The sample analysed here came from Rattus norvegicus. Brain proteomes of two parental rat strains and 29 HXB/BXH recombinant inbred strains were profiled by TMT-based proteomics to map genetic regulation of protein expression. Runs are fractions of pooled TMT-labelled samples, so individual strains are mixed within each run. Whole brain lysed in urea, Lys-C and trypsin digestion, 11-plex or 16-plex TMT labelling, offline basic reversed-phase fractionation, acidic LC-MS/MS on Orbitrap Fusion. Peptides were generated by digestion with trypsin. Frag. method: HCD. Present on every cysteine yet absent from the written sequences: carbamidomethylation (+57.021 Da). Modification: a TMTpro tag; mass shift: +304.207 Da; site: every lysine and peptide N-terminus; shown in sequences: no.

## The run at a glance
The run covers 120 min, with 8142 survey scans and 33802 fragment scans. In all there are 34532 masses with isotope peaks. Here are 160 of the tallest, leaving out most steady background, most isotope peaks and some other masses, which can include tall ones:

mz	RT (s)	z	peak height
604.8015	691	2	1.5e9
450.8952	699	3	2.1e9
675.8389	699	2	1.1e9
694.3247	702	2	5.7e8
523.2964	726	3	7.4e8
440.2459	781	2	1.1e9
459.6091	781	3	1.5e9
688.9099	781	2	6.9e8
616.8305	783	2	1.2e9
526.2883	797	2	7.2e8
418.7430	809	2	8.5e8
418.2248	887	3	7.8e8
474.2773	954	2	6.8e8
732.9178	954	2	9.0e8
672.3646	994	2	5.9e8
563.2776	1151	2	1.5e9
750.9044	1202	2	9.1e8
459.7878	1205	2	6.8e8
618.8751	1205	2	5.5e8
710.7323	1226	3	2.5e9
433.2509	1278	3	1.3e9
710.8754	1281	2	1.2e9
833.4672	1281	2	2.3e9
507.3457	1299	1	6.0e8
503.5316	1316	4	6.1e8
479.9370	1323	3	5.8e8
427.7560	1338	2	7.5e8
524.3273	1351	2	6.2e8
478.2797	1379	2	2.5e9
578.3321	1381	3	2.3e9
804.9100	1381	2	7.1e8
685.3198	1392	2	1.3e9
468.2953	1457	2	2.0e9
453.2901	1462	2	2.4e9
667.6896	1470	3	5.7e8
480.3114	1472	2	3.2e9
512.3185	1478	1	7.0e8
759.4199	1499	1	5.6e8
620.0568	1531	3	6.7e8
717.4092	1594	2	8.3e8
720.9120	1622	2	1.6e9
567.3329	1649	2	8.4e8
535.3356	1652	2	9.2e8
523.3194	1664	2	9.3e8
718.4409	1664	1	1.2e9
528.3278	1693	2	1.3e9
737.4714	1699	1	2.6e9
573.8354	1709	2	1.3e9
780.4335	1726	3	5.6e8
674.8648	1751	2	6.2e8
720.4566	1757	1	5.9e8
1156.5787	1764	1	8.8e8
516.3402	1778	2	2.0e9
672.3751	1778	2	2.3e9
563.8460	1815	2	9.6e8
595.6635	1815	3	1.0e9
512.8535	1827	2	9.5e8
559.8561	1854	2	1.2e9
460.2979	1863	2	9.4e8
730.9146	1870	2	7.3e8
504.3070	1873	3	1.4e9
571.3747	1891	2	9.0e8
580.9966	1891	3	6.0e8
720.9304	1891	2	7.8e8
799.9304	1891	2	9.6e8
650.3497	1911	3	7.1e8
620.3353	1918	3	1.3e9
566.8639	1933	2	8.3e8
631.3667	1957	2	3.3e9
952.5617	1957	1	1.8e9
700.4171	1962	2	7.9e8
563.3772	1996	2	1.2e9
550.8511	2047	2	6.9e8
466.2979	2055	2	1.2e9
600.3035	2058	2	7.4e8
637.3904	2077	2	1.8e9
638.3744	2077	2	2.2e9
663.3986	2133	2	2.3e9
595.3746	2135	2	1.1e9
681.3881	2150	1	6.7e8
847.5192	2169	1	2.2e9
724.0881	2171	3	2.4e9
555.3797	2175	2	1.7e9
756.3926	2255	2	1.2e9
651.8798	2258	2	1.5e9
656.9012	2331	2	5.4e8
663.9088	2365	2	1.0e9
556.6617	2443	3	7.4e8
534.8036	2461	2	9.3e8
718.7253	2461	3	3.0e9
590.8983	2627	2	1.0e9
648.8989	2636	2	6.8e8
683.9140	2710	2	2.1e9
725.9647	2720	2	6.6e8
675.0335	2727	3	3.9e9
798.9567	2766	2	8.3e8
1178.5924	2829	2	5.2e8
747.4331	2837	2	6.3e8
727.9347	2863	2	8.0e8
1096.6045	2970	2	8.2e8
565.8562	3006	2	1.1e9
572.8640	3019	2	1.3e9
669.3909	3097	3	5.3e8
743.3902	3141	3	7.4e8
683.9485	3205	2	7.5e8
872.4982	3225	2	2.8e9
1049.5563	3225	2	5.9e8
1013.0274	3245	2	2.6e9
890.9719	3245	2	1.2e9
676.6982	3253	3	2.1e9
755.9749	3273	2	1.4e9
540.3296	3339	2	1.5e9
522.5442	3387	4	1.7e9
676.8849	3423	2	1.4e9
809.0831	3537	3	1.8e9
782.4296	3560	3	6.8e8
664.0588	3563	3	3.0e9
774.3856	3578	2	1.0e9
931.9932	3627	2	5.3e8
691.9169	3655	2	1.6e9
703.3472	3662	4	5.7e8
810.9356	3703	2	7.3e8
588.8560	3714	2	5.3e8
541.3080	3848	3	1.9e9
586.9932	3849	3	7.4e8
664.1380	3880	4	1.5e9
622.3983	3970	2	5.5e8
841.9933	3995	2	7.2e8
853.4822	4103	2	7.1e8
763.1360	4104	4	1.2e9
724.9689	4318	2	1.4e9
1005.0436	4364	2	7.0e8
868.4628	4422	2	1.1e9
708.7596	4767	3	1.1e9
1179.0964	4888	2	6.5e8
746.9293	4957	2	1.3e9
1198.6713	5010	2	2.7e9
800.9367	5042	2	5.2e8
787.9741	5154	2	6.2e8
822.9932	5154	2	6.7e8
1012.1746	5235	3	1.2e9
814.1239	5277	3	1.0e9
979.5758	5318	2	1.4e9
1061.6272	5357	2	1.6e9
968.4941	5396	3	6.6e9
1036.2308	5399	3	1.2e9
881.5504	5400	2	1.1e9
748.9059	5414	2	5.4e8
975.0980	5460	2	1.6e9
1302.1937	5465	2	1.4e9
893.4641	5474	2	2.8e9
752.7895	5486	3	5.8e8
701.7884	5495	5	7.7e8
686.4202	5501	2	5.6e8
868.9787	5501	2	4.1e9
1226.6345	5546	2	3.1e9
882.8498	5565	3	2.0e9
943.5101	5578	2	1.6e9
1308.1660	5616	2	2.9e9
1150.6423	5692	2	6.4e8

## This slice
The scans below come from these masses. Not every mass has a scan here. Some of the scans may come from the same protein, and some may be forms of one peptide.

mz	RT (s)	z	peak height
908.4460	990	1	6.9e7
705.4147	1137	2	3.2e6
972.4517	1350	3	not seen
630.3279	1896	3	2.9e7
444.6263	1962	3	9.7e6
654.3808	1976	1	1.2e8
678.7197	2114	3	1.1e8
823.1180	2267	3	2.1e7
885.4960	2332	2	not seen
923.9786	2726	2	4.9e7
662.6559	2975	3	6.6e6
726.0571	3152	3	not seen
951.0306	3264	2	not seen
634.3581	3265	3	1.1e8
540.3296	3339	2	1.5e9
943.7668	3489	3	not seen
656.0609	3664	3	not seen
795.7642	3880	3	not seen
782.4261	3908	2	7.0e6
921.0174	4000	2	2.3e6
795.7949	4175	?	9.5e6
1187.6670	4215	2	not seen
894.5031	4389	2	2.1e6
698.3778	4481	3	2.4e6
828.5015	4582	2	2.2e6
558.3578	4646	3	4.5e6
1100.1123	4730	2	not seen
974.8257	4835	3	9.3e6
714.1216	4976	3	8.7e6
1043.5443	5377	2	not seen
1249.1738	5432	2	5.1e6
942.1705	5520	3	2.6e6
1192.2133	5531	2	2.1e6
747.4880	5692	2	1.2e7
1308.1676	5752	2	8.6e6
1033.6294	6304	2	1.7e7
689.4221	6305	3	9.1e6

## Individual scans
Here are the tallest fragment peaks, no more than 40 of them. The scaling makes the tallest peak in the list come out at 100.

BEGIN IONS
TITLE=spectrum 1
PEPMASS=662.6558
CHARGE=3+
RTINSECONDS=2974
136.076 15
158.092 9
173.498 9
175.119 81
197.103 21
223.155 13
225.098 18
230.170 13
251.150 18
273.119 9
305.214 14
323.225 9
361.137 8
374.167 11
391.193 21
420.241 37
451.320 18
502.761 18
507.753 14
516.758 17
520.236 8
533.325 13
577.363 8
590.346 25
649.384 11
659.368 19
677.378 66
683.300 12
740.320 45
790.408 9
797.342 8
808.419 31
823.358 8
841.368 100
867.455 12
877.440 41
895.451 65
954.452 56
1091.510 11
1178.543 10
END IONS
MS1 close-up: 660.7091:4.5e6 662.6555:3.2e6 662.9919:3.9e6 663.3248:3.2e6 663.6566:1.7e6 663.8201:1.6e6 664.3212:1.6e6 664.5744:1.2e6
Suggested sequence: DLGSMSHLTGYETDR
P(correct): 99%
Other candidates: none found
Protein: Ubiquinone biosynthesis monooxygenase COQ6, mitochondrial (Coq6, Q68FU7)
Peaks accounted for:
ion	m/z
Imm-Y	136.076
y1-NH3	158.092
y1	175.119
internal SH-CO	197.103
internal HL-CO	223.155
internal SH	225.098
internal HL	251.150
y2-NH3	273.119
whole tag	305.214
y3-NH3	374.167
y3	391.193
b1	420.241
b7-H2O++	507.753
b7++	516.758
y4	520.236
b2	533.325
b3	590.346
a4	649.384
b4-H2O	659.368
b4	677.378
y5	683.300
y6	740.320
b5-H2O	790.408
b5	808.419
y7-H2O	823.358
y7	841.368
a6	867.455
b6-H2O	877.440
b6	895.451
y8	954.452
y9	1091.510
y10	1178.543

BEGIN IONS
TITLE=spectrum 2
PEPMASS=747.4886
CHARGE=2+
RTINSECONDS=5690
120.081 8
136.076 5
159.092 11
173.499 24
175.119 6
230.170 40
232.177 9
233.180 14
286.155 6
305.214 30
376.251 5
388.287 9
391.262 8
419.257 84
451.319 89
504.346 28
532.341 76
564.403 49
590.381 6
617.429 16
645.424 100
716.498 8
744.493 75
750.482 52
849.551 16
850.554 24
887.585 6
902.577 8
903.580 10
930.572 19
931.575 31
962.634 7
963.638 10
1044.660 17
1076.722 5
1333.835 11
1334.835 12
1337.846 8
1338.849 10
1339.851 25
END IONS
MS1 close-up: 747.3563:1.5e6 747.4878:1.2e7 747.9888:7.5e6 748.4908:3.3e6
Suggested sequence: NLLVWIK
P(correct): 98%
Other candidates: none found
Protein: Ubiquitin-related modifier 1 (Urm1, A0ABK0M1J9)
Peaks accounted for:
ion	m/z
Imm-W	159.092
internal VW	286.155
whole tag	305.214
a1	391.262
b1	419.257
y1	451.319
a2	504.346
b2	532.341
y2	564.403
a3	617.429
b3	645.424
a4	716.498
b4	744.493
y3	750.482
y4	849.551
a5	902.577
b5	930.572
y5	962.634

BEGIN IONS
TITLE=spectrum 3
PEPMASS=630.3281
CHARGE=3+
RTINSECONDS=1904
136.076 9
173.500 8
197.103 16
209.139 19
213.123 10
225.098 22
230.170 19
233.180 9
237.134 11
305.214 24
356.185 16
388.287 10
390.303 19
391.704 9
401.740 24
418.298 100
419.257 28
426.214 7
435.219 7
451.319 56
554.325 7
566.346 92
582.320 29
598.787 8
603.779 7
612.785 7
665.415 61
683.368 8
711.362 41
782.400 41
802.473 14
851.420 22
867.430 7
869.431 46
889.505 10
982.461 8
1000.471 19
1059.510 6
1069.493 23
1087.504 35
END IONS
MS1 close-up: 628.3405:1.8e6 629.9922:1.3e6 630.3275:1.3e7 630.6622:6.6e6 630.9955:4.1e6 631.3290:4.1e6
Suggested sequence: NYEASMSHVDK
P(correct): 99%
Other candidates: none found
Protein: Inositol polyphosphate-5-phosphatase A (Inpp5a, D3ZZX1)
Peaks accounted for:
ion	m/z
Imm-Y	136.076
internal SH-CO	197.103
internal HV-CO	209.139
internal SH	225.098
internal HV	237.134
whole tag	305.214
y4++	401.740
b1	419.257
y1	451.319
a2	554.325
y2	566.346
b2	582.320
b8-H2O++	603.779
b8++	612.785
y3	665.415
a3	683.368
b3	711.362
b4	782.400
y4	802.473
b5-H2O	851.420
b5	869.431
y5	889.505
b6-H2O	982.461
b6	1000.471
a7	1059.510
b7-H2O	1069.493
b7	1087.504

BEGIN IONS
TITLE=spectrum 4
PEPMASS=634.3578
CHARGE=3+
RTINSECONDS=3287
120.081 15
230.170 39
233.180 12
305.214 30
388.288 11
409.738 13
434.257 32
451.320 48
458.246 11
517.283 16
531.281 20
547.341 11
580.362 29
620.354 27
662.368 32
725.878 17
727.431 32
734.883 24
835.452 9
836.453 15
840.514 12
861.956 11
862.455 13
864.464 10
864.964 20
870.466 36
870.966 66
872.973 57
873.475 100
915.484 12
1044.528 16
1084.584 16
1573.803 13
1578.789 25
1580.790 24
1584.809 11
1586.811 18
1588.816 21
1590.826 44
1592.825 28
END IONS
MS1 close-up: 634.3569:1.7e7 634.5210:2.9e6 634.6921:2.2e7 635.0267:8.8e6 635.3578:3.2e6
Suggested sequence: ELDRNELFEK
P(correct): 99%
Other candidates: none found
Protein: Dynamin-like GTPase OPA1, mitochondrial (Opa1, Q2TA68)
Peaks accounted for:
ion	m/z
Imm-F	120.081
whole tag	305.214
b4++	409.738
b1	434.257
y1	451.320
b5-NH3++	458.246
b6++	531.281
b2	547.341
y2	580.362
y7++	620.354
b3	662.368
b9++	725.878
y3	727.431
y4	840.514
b5-NH3	915.484
b6-NH3	1044.528

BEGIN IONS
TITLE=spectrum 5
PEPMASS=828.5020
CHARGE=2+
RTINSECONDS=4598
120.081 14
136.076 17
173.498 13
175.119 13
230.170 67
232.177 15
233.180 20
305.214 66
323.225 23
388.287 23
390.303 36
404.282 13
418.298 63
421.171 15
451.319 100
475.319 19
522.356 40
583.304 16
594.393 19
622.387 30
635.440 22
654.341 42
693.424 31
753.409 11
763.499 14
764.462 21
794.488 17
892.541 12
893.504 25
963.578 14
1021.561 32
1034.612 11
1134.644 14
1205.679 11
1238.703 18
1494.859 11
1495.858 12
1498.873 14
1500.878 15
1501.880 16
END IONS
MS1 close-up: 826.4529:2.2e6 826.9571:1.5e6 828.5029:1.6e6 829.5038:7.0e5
Suggested sequence: IGFAAEQLAK
P(correct): 99%
Other candidates: none found
Protein: Tumor suppressor candidate 3 (Tusc3, A0A0G2KAE2)
Peaks accounted for:
ion	m/z
Imm-F	120.081
whole tag	305.214
a1	390.303
b1	418.298
y1	451.319
b2	475.319
y2	522.356
a3	594.393
b3	622.387
y3	635.440
b4	693.424
y4	763.499
b5	764.462
y5	892.541
b6	893.504
y6	963.578
b7	1021.561
y7	1034.612
b8	1134.644
b9	1205.679
y9	1238.703

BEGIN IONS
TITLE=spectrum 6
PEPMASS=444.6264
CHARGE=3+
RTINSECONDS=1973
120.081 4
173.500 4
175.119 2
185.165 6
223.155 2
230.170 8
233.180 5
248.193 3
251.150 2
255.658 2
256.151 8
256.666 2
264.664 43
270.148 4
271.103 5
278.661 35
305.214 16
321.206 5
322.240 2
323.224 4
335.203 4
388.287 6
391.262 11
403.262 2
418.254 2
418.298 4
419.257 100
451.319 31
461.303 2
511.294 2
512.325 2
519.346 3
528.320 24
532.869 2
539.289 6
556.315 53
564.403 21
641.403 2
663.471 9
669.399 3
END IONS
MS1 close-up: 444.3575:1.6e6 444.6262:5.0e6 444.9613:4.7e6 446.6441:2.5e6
Suggested sequence: GGHLVLK
P(correct): 95%
Other candidates: none found
Protein: Transmembrane protein 143 (Tmem143, D3ZSD8)
Peaks accounted for:
ion	m/z
internal HL-CO	223.155
internal HL	251.150
b3++	278.661
whole tag	305.214
b4++	335.203
a2	391.262
b2	419.257
y1	451.319
a3	528.320
b3	556.315
y2	564.403
a4	641.403
y3	663.471
b4	669.399

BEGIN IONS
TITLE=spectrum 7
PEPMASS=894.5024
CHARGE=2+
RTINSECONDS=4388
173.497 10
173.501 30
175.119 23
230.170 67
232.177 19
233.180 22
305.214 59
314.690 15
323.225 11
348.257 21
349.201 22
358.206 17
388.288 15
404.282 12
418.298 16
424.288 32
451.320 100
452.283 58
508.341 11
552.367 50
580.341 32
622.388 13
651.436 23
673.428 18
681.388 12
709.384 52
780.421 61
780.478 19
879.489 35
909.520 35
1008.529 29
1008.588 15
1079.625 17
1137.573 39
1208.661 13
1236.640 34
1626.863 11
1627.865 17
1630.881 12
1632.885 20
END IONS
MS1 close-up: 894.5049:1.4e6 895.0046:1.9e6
Suggested sequence: FQEAVEEVTK
P(correct): 99%
Other candidates: none found
Protein: Endoplasmic reticulum mannosyl-oligosaccharide 1,2-alpha-mannosidase (Man1b1, B2GUY0)
Peaks accounted for:
ion	m/z
whole tag	305.214
a1	424.288
y1	451.320
b1	452.283
y2	552.367
b2	580.341
y3	651.436
a3	681.388
b3	709.384
b4	780.421
y4	780.478
b5	879.489
y5	909.520
b6	1008.529
y6	1008.588
y7	1079.625
b7	1137.573
y8	1208.661
b8	1236.640

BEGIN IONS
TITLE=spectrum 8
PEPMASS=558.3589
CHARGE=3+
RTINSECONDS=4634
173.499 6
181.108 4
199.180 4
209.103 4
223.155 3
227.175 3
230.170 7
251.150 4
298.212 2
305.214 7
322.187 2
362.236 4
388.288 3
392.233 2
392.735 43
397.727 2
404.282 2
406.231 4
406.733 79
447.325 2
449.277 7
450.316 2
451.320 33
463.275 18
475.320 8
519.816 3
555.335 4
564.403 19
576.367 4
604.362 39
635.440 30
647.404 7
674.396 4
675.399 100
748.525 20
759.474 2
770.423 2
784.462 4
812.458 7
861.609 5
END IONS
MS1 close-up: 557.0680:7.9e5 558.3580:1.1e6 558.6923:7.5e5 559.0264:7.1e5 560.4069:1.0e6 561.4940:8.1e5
Suggested sequence: GLEAHLIALK
P(correct): 99%
Other candidates: none found
Protein: N-alpha-acetyltransferase 25, NatB auxiliary subunit (Naa25, Q6QI44)
Peaks accounted for:
ion	m/z
internal AH-CO	181.108
internal LI-CO	199.180
internal AH	209.103
internal HL-CO	223.155
internal LI	227.175
internal HL	251.150
internal LIA	298.212
whole tag	305.214
internal AHL	322.187
b1	362.236
b5-H2O++	397.727
b5++	406.733
a2	447.325
y1	451.320
b6++	463.275
b2	475.320
b7++	519.816
b8++	555.335
y2	564.403
a3	576.367
b3	604.362
y3	635.440
a4	647.404
b4	675.399
y4	748.525
a5	784.462
b5	812.458
y5	861.609

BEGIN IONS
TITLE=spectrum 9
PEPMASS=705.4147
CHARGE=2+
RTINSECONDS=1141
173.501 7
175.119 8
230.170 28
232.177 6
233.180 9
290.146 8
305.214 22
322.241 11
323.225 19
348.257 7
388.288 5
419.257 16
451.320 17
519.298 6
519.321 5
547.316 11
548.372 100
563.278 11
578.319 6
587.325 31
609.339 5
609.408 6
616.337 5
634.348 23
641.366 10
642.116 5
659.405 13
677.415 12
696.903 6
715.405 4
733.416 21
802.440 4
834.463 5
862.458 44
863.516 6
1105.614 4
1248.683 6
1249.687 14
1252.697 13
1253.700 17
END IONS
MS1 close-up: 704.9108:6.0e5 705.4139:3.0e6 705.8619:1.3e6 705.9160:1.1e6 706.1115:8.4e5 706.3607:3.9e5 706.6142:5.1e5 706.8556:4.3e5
Suggested sequence: NQSVEPK
P(correct): 99%
Other candidates: none found
Protein: Zinc finger MYND domain-containing protein 11 (Zmynd11, F7FKH2)
Peaks accounted for:
ion	m/z
whole tag	305.214
b1	419.257
y1	451.320
a2	519.321
b2	547.316
y2	548.372
b3-H2O	616.337
b3	634.348
y3-H2O	659.405
y3	677.415
precursor-NH3++	696.903
b4-H2O	715.405
b4	733.416
a5	834.463
b5	862.458
y5	863.516

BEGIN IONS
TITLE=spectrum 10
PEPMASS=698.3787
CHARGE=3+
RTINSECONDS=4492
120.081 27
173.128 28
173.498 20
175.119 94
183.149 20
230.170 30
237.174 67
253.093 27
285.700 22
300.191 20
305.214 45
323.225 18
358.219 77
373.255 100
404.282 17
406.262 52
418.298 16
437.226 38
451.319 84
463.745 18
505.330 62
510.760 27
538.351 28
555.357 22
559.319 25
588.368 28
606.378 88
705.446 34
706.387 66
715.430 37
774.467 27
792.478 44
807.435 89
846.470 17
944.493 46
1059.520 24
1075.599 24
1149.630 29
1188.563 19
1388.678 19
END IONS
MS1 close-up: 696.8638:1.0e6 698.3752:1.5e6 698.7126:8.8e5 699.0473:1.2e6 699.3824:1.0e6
Suggested sequence: TVTVSLEDHTFADVVR
P(correct): 99%
Other candidates: none found
Protein: Protein O-linked-mannose beta-1,4-N-acetylglucosaminyltransferase 2 (Pomgnt2, Q5NDF0)
Peaks accounted for:
ion	m/z
Imm-F	120.081
y1	175.119
internal DH	253.093
internal VTV	300.191
whole tag	305.214
y3	373.255
b1	406.262
y8-H2O++	463.745
b2	505.330
y5	559.319
b3-H2O	588.368
b3	606.378
b4	705.446
y6	706.387
b5-H2O	774.467
b5	792.478
y7	807.435
y8	944.493
y9	1059.520
b8	1149.630
y10	1188.563
y12	1388.678

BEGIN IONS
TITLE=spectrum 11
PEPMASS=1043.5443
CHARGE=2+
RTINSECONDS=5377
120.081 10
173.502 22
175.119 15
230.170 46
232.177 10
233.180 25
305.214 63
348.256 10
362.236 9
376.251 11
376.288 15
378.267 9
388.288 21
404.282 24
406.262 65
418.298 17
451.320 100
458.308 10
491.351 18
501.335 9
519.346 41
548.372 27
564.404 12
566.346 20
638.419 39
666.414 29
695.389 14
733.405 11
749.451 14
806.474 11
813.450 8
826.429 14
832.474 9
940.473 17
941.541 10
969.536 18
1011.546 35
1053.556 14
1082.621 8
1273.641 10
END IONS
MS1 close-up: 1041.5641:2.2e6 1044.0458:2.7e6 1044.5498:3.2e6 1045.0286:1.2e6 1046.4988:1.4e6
Suggested sequence: TIFM(ox)GYLNMEDK
P(correct): 99%
Other candidates: none found
Protein: Long-chain-fatty-acid--CoA ligase ACSBG1 (Acsbg1, Q924N5)
Peaks accounted for:
ion	m/z
Imm-F	120.081
whole tag	305.214
a1	378.267
b1	406.262
y1	451.320
a2	491.351
b2-H2O	501.335
b2	519.346
y2	566.346
a3	638.419
b3	666.414
y3	695.389
b4-CH4SO	749.451
b5-CH4SO	806.474
b4	813.450
y4	826.429
y5	940.473
b6-CH4SO	969.536
precursor-CH4SO++	1011.546
y6	1053.556
b7-CH4SO	1082.621
y8	1273.641

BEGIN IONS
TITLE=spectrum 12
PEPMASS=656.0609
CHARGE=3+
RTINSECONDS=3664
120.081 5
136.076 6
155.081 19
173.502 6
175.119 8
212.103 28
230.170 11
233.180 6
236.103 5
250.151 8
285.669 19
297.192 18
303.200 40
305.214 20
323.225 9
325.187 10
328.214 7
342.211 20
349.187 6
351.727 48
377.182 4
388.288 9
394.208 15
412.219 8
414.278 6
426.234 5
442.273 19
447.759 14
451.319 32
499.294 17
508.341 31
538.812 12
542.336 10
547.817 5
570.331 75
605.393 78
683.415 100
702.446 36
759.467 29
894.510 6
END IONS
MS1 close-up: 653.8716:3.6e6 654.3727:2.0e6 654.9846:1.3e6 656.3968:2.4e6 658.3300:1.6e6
Suggested sequence: HGAIPGGLSIGPPGK
P(correct): 99%
Other candidates: none found
Protein: Trinucleotide repeat containing adaptor 6C (Tnrc6c, D3ZRA6)
Peaks accounted for:
ion	m/z
internal PG	155.081
internal PGG	212.103
b2++	250.151
b3++	285.669
y3++	303.200
whole tag	305.214
internal IPGG	325.187
b4++	342.211
y4++	351.727
internal PGGLS	412.219
a1	414.278
b1	442.273
b7++	447.759
y1	451.319
b2	499.294
y2	508.341
b9-H2O++	538.812
a3	542.336
b9++	547.817
b3	570.331
y3	605.393
b4	683.415
y4	702.446
y5	759.467
b7	894.510

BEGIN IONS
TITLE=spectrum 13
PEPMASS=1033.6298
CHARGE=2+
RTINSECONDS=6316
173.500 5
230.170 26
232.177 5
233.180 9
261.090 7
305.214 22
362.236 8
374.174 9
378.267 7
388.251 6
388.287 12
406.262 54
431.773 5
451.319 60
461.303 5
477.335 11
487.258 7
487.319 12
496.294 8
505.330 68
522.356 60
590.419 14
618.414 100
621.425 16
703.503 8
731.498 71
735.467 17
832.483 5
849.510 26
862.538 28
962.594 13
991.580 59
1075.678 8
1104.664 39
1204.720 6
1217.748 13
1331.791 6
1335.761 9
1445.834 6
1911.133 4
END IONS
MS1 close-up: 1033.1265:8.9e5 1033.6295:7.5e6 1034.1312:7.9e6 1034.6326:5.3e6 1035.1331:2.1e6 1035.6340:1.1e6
Suggested sequence: TVLIMELINNVAK
P(correct): 99%
Other candidates: none found
Protein: ATP synthase F(1) complex catalytic subunit beta, mitochondrial (Atp5f1b, P10719)
Peaks accounted for:
ion	m/z
internal ME	261.090
whole tag	305.214
internal IME	374.174
a1	378.267
b1	406.262
y1	451.319
a2	477.335
internal LIME	487.258
b2-H2O	487.319
b2	505.330
y2	522.356
a3	590.419
b3	618.414
y3	621.425
a4	703.503
b4	731.498
y4	735.467
y5-NH3	832.483
y5	849.510
b5	862.538
y6	962.594
b6	991.580
y7	1075.678
b7	1104.664
y8	1204.720
b8	1217.748
b9	1331.791
y9	1335.761
b10	1445.834

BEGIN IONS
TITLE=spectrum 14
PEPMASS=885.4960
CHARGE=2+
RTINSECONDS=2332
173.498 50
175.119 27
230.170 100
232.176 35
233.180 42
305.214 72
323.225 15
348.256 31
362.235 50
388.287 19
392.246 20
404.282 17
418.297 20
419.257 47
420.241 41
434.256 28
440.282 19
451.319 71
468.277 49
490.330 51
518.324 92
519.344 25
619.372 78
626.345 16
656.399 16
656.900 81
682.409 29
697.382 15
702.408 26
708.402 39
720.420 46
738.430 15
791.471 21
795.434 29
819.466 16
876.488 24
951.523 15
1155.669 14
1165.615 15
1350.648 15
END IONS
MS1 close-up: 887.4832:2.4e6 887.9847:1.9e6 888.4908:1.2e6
Suggested sequence: LTYHGVSPCK
P(correct): 99%
Other candidates: none found
Protein: E3 ubiquitin-protein ligase RNF14 (Rnf14, A6J3G1)
Peaks accounted for:
ion	m/z
whole tag	305.214
b1	418.297
y1	451.319
b2	519.344
b3	682.409
y3	708.402
a4	791.471
y4	795.434
b4	819.466
b5	876.488
y6	951.523

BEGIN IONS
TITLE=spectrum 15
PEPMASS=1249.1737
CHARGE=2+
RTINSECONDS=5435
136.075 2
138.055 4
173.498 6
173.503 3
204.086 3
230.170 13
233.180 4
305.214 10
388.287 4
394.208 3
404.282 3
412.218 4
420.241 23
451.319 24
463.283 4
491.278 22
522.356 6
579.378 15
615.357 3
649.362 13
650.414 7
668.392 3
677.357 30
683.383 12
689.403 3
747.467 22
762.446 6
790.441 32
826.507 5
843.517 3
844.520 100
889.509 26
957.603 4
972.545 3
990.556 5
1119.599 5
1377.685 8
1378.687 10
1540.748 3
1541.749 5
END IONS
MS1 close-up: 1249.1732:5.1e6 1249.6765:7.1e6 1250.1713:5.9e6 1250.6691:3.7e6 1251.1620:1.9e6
Suggested sequence: DAWLVTEEEYIPPAGAK
P(correct): 99%
Other candidates: none found
Protein: Ecm29 proteasome adaptor and scaffold (Ecpas, A0A8I6A123)
Peaks accounted for:
ion	m/z
Imm-Y	136.075
whole tag	305.214
internal PPAGA	394.208
b1	420.241
y1	451.319
a2	463.283
b2	491.278
y2	522.356
y3	579.378
a3	649.362
y4	650.414
b3	677.357
y5	747.467
a4	762.446
b4	790.441
y6	844.520
b5	889.509
y7	957.603
b6-H2O	972.545
b6	990.556
b7	1119.599
b9	1377.685
b9 iso1	1378.687
b10	1540.748
b10 iso1	1541.749

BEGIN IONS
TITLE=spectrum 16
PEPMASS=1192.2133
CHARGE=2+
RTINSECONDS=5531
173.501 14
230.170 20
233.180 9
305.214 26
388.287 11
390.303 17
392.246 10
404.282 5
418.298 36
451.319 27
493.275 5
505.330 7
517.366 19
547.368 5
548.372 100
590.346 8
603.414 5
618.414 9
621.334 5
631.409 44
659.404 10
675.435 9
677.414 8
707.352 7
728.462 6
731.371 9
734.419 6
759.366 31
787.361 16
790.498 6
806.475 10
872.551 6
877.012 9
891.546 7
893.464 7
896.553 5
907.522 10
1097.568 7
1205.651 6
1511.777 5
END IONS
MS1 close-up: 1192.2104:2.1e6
Suggested sequence: LVNPPALNQLQTLEPK
P(correct): 99%
Other candidates: none found
Protein: Acyl-coenzyme A thioesterase 8 (Acot8, Q8VHK0)
Peaks accounted for:
ion	m/z
whole tag	305.214
a1	390.303
b1	418.298
y1	451.319
internal PPALN	493.275
b2	517.366
y2	548.372
a3	603.414
internal PPALNQ	621.334
b3	631.409
y3-H2O	659.404
y3	677.414
b4	728.462
y4	790.498
y13++	877.012
y5	891.546
b6	896.553

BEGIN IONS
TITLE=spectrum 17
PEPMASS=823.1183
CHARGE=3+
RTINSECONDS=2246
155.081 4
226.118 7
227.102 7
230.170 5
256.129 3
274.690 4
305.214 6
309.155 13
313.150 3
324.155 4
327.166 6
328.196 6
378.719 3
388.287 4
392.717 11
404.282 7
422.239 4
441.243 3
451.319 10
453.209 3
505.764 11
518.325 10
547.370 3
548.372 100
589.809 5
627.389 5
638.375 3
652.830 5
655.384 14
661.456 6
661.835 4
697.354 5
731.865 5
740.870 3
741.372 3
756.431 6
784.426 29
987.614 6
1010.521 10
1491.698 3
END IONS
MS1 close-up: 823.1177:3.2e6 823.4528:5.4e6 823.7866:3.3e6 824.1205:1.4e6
Suggested sequence: VNHEPEPASGASPGATIPK
P(correct): 99%
Other candidates: none found
Protein: Myc box-dependent-interacting protein 1 (Bin1, O08839)
Peaks accounted for:
ion	m/z
internal PG	155.081
internal PGA	226.118
internal EP	227.102
internal PAS	256.129
y2++	274.690
whole tag	305.214
internal PASG	313.150
internal PEP	324.155
internal PGAT	327.166
b3++	328.196
b4++	392.717
b1	404.282
b5++	441.243
y1	451.319
b6++	505.764
b2	518.325
y2	548.372
b8++	589.809
a3	627.389
b10-H2O++	652.830
b3	655.384
y3	661.456
b10++	661.835
b11++	697.354
b12-H2O++	731.865
b12++	740.870
b12++ iso1	741.372
a4	756.431
b4	784.426
y7	987.614
b6	1010.521

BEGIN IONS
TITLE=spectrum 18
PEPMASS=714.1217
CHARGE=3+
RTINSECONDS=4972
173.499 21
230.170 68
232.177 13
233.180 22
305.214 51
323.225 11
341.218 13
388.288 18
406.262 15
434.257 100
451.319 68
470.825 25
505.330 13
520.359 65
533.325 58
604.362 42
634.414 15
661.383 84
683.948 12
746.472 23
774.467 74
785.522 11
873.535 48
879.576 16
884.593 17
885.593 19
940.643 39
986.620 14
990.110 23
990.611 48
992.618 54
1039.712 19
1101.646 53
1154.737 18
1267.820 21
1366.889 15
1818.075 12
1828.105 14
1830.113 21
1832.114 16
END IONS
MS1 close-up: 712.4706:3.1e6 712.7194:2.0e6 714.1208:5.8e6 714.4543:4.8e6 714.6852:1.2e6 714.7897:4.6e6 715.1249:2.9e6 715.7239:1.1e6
Suggested sequence: EVAGIVLDVGKK
P(correct): 99%
Other candidates: none found
Protein: Crystallin zeta like 1 (Cryzl1, Q5XI39)
Peaks accounted for:
ion	m/z
whole tag	305.214
internal VAGI	341.218
a1	406.262
b1	434.257
y1	451.319
y3++	470.825
a2	505.330
y4++	520.359
b2	533.325
b3	604.362
y6++	634.414
b4	661.383
y7++	683.948
a5	746.472
b5	774.467
b6	873.535
y3	940.643
b7	986.620
y4	1039.712
b8	1101.646
y5	1154.737
y6	1267.820
y7	1366.889

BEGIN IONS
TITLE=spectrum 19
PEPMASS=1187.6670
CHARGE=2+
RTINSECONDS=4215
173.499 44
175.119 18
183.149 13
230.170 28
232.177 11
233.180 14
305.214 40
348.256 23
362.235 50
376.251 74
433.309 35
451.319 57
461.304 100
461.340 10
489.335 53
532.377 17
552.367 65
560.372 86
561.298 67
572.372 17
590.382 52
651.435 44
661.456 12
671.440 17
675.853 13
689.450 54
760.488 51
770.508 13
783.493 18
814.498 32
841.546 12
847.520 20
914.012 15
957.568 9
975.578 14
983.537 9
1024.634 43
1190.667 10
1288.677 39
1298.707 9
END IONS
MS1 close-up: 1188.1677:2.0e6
Suggested sequence: AITVASQTNCPLYVTK
P(correct): 99%
Other candidates: none found
Protein: Dihydropyrimidinase-related protein 3 (Dpysl3, Q62952)
Peaks accounted for:
ion	m/z
whole tag	305.214
a1	348.256
b1	376.251
y1-H2O	433.309
y1	451.319
a2	461.340
b2	489.335
y2	552.367
b3-H2O	572.372
b3	590.382
y3	651.435
a4	661.456
b4-H2O	671.440
b4	689.450
b5	760.488
y4	814.498
b6	847.520
b7-H2O	957.568
b7	975.578
y6	1024.634
b9	1190.667
y8	1298.707

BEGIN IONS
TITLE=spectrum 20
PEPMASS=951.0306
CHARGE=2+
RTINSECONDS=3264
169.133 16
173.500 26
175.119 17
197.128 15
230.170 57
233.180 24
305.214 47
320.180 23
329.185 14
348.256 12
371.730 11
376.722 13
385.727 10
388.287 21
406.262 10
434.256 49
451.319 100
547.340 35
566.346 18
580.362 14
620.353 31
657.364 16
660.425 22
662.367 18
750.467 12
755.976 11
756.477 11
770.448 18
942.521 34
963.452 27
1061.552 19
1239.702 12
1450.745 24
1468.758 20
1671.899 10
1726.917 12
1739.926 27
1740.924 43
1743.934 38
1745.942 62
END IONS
The same neutral mass as scan 4, in a different charge state and at about the same time. Shared peaks include scan 4's b1, b2, b3, y1, y2 and y7++.
Suggested sequence: ELDRNELFEK
P(correct): 98%
Other candidates: none found
Protein: Dynamin-like GTPase OPA1, mitochondrial (Opa1, Q2TA68)
Peaks accounted for:
ion	m/z
whole tag	305.214
a1	406.262
b1	434.256
y1	451.319
b2	547.340
y2	580.362
y7++	620.353
b3	662.367
precursor-NH3++	942.521
b6	1061.552
y7	1239.702
b9	1450.745

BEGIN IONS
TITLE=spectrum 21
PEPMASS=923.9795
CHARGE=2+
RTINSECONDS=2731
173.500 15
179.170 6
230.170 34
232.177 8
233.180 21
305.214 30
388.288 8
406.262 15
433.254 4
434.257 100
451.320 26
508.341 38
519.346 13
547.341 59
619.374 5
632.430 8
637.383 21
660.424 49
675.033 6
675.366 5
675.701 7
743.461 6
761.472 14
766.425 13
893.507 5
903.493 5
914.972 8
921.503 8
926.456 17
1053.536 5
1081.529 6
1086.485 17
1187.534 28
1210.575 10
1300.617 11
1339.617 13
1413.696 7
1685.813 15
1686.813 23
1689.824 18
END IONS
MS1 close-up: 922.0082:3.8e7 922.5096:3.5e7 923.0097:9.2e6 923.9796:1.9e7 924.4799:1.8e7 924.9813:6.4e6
Suggested sequence: ELLTCCEEGK
P(correct): 99%
Other candidates: none found
Protein: Kalirin (Kalrn, P97924) (or a close relative)
Peaks accounted for:
ion	m/z
whole tag	305.214
a1	406.262
b1	434.257
y1	451.320
y2	508.341
a2	519.346
b2	547.341
y3-H2O	619.374
a3	632.430
y3	637.383
b3	660.424
b4-H2O	743.461
b4	761.472
y4	766.425
a5	893.507
b5-H2O	903.493
precursor-H2O++	914.972
b5	921.503
y5	926.456
a6	1053.536
b6	1081.529
y6	1086.485
y7	1187.534
b7	1210.575
y8	1300.617
b8	1339.617
y9	1413.696

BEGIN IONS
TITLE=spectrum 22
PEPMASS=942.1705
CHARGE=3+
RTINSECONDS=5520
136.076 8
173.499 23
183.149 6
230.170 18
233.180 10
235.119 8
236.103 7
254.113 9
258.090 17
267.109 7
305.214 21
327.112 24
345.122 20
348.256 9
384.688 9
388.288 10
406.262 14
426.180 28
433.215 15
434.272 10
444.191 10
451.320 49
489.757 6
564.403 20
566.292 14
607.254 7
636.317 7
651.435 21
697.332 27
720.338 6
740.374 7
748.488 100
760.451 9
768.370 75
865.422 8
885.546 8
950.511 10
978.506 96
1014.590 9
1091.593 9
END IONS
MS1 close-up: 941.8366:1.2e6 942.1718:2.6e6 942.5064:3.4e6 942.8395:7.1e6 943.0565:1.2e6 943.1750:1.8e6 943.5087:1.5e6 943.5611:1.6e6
Suggested sequence: TCMAPLPCSVYLIEHPSLK
P(correct): 99%
Other candidates: none found
Protein: Aspartoacylase (Aspa, Q9R1T5)
Peaks accounted for:
ion	m/z
Imm-Y	136.076
internal HP	235.119
internal PC	258.090
internal EH	267.109
whole tag	305.214
internal PCS-H2O	327.112
internal PCS	345.122
b1	406.262
y5-H2O++	434.272
internal PCSV	444.191
y1	451.320
y2	564.403
b2	566.292
internal PCSVY	607.254
y3	651.435
b3	697.332
internal PCSVYL	720.338
a4	740.374
y4	748.488
b4	768.370
b5	865.422
y5	885.546
a6	950.511
b6	978.506
y6	1014.590

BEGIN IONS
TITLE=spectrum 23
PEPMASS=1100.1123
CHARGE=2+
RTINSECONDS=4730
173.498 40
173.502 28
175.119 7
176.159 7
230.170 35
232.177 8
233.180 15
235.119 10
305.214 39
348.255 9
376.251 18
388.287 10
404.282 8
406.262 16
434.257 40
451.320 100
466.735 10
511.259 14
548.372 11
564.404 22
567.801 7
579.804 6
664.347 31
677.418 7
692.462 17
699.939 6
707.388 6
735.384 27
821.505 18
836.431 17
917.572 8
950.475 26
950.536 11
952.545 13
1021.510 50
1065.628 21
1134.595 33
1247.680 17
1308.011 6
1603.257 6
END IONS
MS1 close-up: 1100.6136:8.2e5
Suggested sequence: ETEATNAILMEQIK
P(correct): 99%
Other candidates: none found
Protein: GRIP and coiled-coil domain-containing protein 2 (Gcc2, D3ZZL9)
Peaks accounted for:
ion	m/z
whole tag	305.214
a1	406.262
b1	434.257
y1	451.320
y2	564.404
b3	664.347
y3	692.462
a4	707.388
b4	735.384
y4	821.505
b5	836.431
b6	950.475
y5	952.545
b7	1021.510
y6	1065.628
b8	1134.595
b9	1247.680

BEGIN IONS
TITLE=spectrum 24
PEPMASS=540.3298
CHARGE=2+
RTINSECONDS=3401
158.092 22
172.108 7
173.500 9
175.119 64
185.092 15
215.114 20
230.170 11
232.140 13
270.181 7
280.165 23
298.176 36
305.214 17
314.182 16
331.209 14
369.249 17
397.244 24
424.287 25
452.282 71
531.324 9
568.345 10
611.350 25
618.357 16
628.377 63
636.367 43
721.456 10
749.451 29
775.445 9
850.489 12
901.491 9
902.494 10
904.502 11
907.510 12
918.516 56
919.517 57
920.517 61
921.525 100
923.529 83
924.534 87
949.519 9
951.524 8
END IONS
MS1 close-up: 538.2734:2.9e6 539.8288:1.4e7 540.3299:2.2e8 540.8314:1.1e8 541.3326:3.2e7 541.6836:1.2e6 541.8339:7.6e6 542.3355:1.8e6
Suggested sequence: MLSLVGR
P(correct): 75%
Other candidates: FSPVLGR - 10%
More than one sequence is compatible with the scan.
Protein: ATP synthase F(1) complex catalytic subunit beta, mitochondrial (Atp5f1b, P10719), if the peptide is right
Peaks accounted for, assuming the first:
ion	m/z
y1-NH3	158.092
y1	175.119
y2-NH3	215.114
y2	232.140
internal LVG	270.181
whole tag	305.214
y3-NH3	314.182
y3	331.209
y5	531.324
b3-H2O	618.357
b3	636.367
a4	721.456
b4	749.451

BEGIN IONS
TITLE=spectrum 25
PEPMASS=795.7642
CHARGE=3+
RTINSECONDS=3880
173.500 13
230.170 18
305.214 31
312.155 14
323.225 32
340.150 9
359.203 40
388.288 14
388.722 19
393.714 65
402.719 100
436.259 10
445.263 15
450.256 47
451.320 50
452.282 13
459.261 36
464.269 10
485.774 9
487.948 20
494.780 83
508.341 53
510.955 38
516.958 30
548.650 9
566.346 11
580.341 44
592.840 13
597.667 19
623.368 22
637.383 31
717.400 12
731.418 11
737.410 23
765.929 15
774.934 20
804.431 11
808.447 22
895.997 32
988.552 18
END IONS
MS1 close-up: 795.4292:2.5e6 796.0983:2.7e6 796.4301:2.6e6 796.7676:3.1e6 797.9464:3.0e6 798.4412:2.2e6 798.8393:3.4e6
Suggested sequence: FQHSLAITNNFANGDK
P(correct): 99%
Other candidates: none found
Protein: Dedicator of cytokinesis 10 (Dock10, A0ABK0KZN9)
Peaks accounted for:
ion	m/z
whole tag	305.214
b3++	359.203
b4-H2O++	393.714
b4++	402.719
b5-H2O++	450.256
y1	451.320
b1	452.282
b5++	459.261
b6-H2O++	485.774
b6++	494.780
y2	566.346
b2	580.341
b8-H2O++	592.840
y3	623.368
b3	717.400
y4	737.410
b4	804.431
y5	808.447
b6	988.552

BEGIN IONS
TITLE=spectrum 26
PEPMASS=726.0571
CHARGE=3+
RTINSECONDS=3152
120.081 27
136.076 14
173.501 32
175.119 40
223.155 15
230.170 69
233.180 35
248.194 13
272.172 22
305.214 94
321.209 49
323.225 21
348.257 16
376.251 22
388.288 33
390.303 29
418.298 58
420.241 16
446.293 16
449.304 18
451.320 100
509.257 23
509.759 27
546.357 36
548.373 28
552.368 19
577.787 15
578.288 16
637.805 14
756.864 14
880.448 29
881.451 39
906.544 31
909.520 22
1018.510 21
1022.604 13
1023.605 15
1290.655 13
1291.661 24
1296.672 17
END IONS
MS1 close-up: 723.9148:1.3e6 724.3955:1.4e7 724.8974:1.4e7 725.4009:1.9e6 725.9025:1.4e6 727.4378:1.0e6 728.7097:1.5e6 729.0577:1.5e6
Suggested sequence: ANNFEHHIEDLTK
P(correct): 99%
Other candidates: none found
Protein: GRIP and coiled-coil domain-containing protein 2 (Gcc2, D3ZZL9)
Peaks accounted for:
ion	m/z
Imm-F	120.081
whole tag	305.214
a1	348.257
b1	376.251
y1	451.320
b6++	509.257
b6++ iso1	509.759
y2	552.368
b7++	577.787
b7++ iso1	578.288
b5	880.448
y5	909.520
y6	1022.604
y6 iso1	1023.605

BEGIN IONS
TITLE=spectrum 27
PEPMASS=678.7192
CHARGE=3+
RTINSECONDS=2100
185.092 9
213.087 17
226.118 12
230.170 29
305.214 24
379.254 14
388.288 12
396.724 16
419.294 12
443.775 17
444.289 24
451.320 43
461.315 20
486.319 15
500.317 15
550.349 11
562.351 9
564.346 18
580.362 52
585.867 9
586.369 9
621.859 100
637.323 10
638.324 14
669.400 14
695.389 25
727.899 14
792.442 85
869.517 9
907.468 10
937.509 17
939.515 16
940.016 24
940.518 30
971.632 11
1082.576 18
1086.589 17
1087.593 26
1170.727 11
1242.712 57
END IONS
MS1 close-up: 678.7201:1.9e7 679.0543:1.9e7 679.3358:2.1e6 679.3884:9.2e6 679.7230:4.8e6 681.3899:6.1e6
Suggested sequence: RPQVTLQDPDEK
P(correct): 99%
Other candidates: none found
Protein: NADH-cytochrome b5 reductase 1 (Cyb5r1, Q5EB81)
Peaks accounted for:
ion	m/z
internal DP-CO	185.092
internal DP	213.087
internal PQ	226.118
whole tag	305.214
y4++	396.724
b5++	443.775
y1	451.320
b1	461.315
b6++	500.317
y2-H2O	562.351
b7++	564.346
y2	580.362
b8++	621.859
b3-NH3	669.400
y3	695.389
b10++	727.899
y4	792.442
b5-NH3	869.517
y5	907.468
b8	1242.712

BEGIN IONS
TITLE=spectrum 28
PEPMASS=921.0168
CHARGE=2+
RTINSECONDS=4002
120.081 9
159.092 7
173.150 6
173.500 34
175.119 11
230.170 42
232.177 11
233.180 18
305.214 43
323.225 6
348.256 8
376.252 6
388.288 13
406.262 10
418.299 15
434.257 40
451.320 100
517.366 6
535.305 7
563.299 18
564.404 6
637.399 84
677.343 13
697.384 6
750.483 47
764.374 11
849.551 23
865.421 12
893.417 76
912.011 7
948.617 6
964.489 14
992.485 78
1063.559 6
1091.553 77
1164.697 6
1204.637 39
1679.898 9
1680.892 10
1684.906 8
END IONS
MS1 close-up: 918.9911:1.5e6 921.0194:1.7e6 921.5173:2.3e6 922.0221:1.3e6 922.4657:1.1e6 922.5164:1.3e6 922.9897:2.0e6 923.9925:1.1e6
Suggested sequence: EENSEVVIWK
P(correct): 99%
Other candidates: none found
Protein: Sulfhydryl oxidase (Qsox2, D3ZP13)
Peaks accounted for:
ion	m/z
Imm-W	159.092
whole tag	305.214
a1	406.262
b1	434.257
y1	451.320
a2	535.305
b2	563.299
y2	637.399
b3	677.343
y3	750.483
b4	764.374
y4	849.551
a5	865.421
b5	893.417
precursor-H2O++	912.011
y5	948.617
a6	964.489
b6	992.485
a7	1063.559
b7	1091.553
y7	1164.697
b8	1204.637

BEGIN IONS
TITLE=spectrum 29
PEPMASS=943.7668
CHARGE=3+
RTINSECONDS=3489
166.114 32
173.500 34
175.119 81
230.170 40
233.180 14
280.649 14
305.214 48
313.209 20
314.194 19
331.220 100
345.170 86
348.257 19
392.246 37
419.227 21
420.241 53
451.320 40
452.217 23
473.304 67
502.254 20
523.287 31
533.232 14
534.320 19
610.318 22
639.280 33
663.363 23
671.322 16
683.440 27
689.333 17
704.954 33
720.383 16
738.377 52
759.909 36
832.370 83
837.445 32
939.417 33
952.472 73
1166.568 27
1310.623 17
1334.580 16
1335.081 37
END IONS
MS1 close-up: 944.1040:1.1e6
Suggested sequence: SMSQVDVDSGIENMEVDENDRR
P(correct): 99%
Other candidates: none found
Protein: Ubiquitin conjugation factor E4 (Ube4b, A0A8I6GAW9)
Peaks accounted for:
ion	m/z
y2++	166.114
y1	175.119
y4++	280.649
whole tag	305.214
y2-H2O	313.209
y2-NH3	314.194
y2	331.220
y5++	345.170
b1	392.246
y7++	452.217
b2	523.287
b3	610.318
y10++	639.280
y5-H2O	671.322
y5	689.333
b4	738.377
y14++	832.370
b5	837.445
y16++	939.417
b6	952.472
b8	1166.568
b10	1310.623

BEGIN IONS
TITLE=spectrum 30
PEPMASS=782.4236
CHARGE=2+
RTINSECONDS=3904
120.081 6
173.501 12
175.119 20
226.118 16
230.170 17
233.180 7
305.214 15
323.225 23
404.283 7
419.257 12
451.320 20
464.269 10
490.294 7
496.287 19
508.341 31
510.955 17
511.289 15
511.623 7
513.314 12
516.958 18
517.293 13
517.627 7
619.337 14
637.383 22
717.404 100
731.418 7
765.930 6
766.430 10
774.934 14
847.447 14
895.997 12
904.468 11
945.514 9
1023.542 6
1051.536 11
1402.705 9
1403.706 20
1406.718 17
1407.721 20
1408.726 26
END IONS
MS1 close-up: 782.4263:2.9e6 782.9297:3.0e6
Suggested sequence: NAELDGFPQLR
P(correct): 99%
Other candidates: none found
Protein: Kinase suppressor of ras 2 (Ksr2, M0RBD3)
Peaks accounted for:
ion	m/z
Imm-F	120.081
y1	175.119
whole tag	305.214
b1	419.257
b2	490.294
y4-NH3	496.287
y4	513.314
b3	619.337
y6	717.404
b5	847.447
b6	904.468
y8	945.514
a7	1023.542
b7	1051.536

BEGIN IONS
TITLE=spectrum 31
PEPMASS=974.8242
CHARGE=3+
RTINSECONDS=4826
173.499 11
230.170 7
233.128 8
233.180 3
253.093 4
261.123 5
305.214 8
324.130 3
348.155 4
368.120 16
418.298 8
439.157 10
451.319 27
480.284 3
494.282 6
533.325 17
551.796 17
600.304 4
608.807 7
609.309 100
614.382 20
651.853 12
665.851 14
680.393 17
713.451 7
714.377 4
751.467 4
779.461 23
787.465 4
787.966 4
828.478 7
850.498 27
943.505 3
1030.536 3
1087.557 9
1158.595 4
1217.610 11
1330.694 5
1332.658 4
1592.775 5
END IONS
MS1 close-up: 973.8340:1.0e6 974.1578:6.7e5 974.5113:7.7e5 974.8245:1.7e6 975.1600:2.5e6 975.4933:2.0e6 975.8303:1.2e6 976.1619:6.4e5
Suggested sequence: IDFVAHDDIPYSSAGSDDVYK
P(correct): 99%
Other candidates: none found
Protein: Choline-phosphate cytidylyltransferase A (Pcyt1a, P19836) (or a close relative)
Peaks accounted for:
ion	m/z
internal PY-CO	233.128
internal HD	253.093
internal PY	261.123
whole tag	305.214
internal AHD	324.130
internal PYS	348.155
internal HDD	368.120
b1	418.298
internal AHDD	439.157
y1	451.319
b6++	494.282
b2	533.325
b7++	551.796
b8-H2O++	600.304
b8++	609.309
y2	614.382
b9++	665.851
b3	680.393
y3	713.451
b10++	714.377
a4	751.467
b4	779.461
y4	828.478
b5	850.498
y5	943.505
y6	1030.536
y7	1087.557
y8	1158.595
b8	1217.610
b9	1330.694
y10	1332.658
y12	1592.775

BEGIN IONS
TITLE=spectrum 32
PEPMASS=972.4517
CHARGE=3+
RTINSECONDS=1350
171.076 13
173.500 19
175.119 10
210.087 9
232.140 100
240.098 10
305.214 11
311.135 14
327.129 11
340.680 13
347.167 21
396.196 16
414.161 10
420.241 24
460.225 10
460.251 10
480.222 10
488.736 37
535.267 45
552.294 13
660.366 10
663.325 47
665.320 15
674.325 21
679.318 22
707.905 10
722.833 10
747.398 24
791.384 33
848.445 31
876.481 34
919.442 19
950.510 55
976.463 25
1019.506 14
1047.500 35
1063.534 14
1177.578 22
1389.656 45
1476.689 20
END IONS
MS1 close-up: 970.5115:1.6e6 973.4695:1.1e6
Suggested sequence: DDQQQGASM(ox)GTSPDNSQTSSLIDGR
P(correct): 90%
Other candidates: none found
Protein: Long-chain-fatty-acid--CoA ligase ACSBG1 (Acsbg1, Q924N5)
Peaks accounted for:
ion	m/z
y1	175.119
y2	232.140
whole tag	305.214
internal PDN	327.129
y3	347.167
internal SPDN	414.161
b1	420.241
y4	460.251
b2	535.267
y6	660.366
b3	663.325
y7	747.398
b4	791.384
y8	848.445
b5	919.442
b6	976.463
a7	1019.506
b7	1047.500
y10	1063.534
y11	1177.578
y13	1389.656
y14	1476.689

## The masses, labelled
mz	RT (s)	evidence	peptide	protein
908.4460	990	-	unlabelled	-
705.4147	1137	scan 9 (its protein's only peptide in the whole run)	NQSVEPK	Zmynd11 (rests on one peptide)
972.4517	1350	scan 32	DDQQQGASM(ox)GTSPDNSQTSSLIDGR	Acsbg1
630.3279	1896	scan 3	NYEASMSHVDK	Inpp5a
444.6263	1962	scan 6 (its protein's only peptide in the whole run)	GGHLVLK	Tmem143 (rests on one peptide)
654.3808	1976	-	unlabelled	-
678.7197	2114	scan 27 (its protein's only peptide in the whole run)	RPQVTLQDPDEK	Cyb5r1 (rests on one peptide)
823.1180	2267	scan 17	VNHEPEPASGASPGATIPK	Bin1
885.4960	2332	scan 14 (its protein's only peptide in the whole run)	LTYHGVSPCK	Rnf14 (rests on one peptide)
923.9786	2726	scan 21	ELLTCCEEGK	Kalrn (or a close relative)
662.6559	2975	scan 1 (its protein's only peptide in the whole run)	DLGSMSHLTGYETDR	Coq6 (rests on one peptide)
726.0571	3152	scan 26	ANNFEHHIEDLTK	Gcc2
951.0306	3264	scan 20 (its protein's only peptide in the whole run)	ELDRNELFEK	Opa1 (rests on one peptide)
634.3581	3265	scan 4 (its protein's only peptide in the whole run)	ELDRNELFEK	Opa1 (rests on one peptide)
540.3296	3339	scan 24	MLSLVGR (uncertain)	Atp5f1b, if the peptide is right
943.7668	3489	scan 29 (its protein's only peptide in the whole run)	SMSQVDVDSGIENMEVDENDRR	Ube4b (rests on one peptide)
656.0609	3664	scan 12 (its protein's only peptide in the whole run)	HGAIPGGLSIGPPGK	Tnrc6c (rests on one peptide)
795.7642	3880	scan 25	FQHSLAITNNFANGDK	Dock10
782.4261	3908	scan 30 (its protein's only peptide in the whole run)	NAELDGFPQLR	Ksr2 (rests on one peptide)
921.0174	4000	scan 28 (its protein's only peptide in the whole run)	EENSEVVIWK	Qsox2 (rests on one peptide)
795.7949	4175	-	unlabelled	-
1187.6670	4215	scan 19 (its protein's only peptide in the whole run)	AITVASQTNCPLYVTK	Dpysl3 (rests on one peptide)
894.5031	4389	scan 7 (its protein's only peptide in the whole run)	FQEAVEEVTK	Man1b1 (rests on one peptide)
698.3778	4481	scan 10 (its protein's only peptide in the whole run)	TVTVSLEDHTFADVVR	Pomgnt2 (rests on one peptide)
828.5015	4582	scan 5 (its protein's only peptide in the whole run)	IGFAAEQLAK	Tusc3 (rests on one peptide)
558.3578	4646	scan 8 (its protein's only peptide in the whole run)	GLEAHLIALK	Naa25 (rests on one peptide)
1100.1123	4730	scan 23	ETEATNAILMEQIK	Gcc2
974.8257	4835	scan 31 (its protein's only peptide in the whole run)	IDFVAHDDIPYSSAGSDDVYK	Pcyt1a (or a close relative) (rests on one peptide)
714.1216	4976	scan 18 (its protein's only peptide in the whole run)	EVAGIVLDVGKK	Cryzl1 (rests on one peptide)
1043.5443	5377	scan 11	TIFM(ox)GYLNMEDK	Acsbg1
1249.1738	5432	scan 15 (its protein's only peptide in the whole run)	DAWLVTEEEYIPPAGAK	Ecpas (rests on one peptide)
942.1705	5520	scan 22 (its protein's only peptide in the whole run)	TCMAPLPCSVYLIEHPSLK	Aspa (rests on one peptide)
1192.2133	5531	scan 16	LVNPPALNQLQTLEPK	Acot8
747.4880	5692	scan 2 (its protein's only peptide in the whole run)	NLLVWIK	Urm1 (rests on one peptide)
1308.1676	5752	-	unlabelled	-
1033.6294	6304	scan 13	TVLIMELINNVAK	Atp5f1b
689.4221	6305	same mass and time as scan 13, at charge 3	TVLIMELINNVAK	Atp5f1b

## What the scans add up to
- Scans 11 and 32: 2 peptides of Long-chain-fatty-acid--CoA ligase ACSBG1 (Acsbg1, Q924N5). These scans cover residues 23-47 and 521-532 of its 721 residues.
- Scans 23 and 26: 2 peptides of GRIP and coiled-coil domain-containing protein 2 (Gcc2, D3ZZL9). These scans cover residues 1031-1043 and 1576-1589 of its 1679 residues.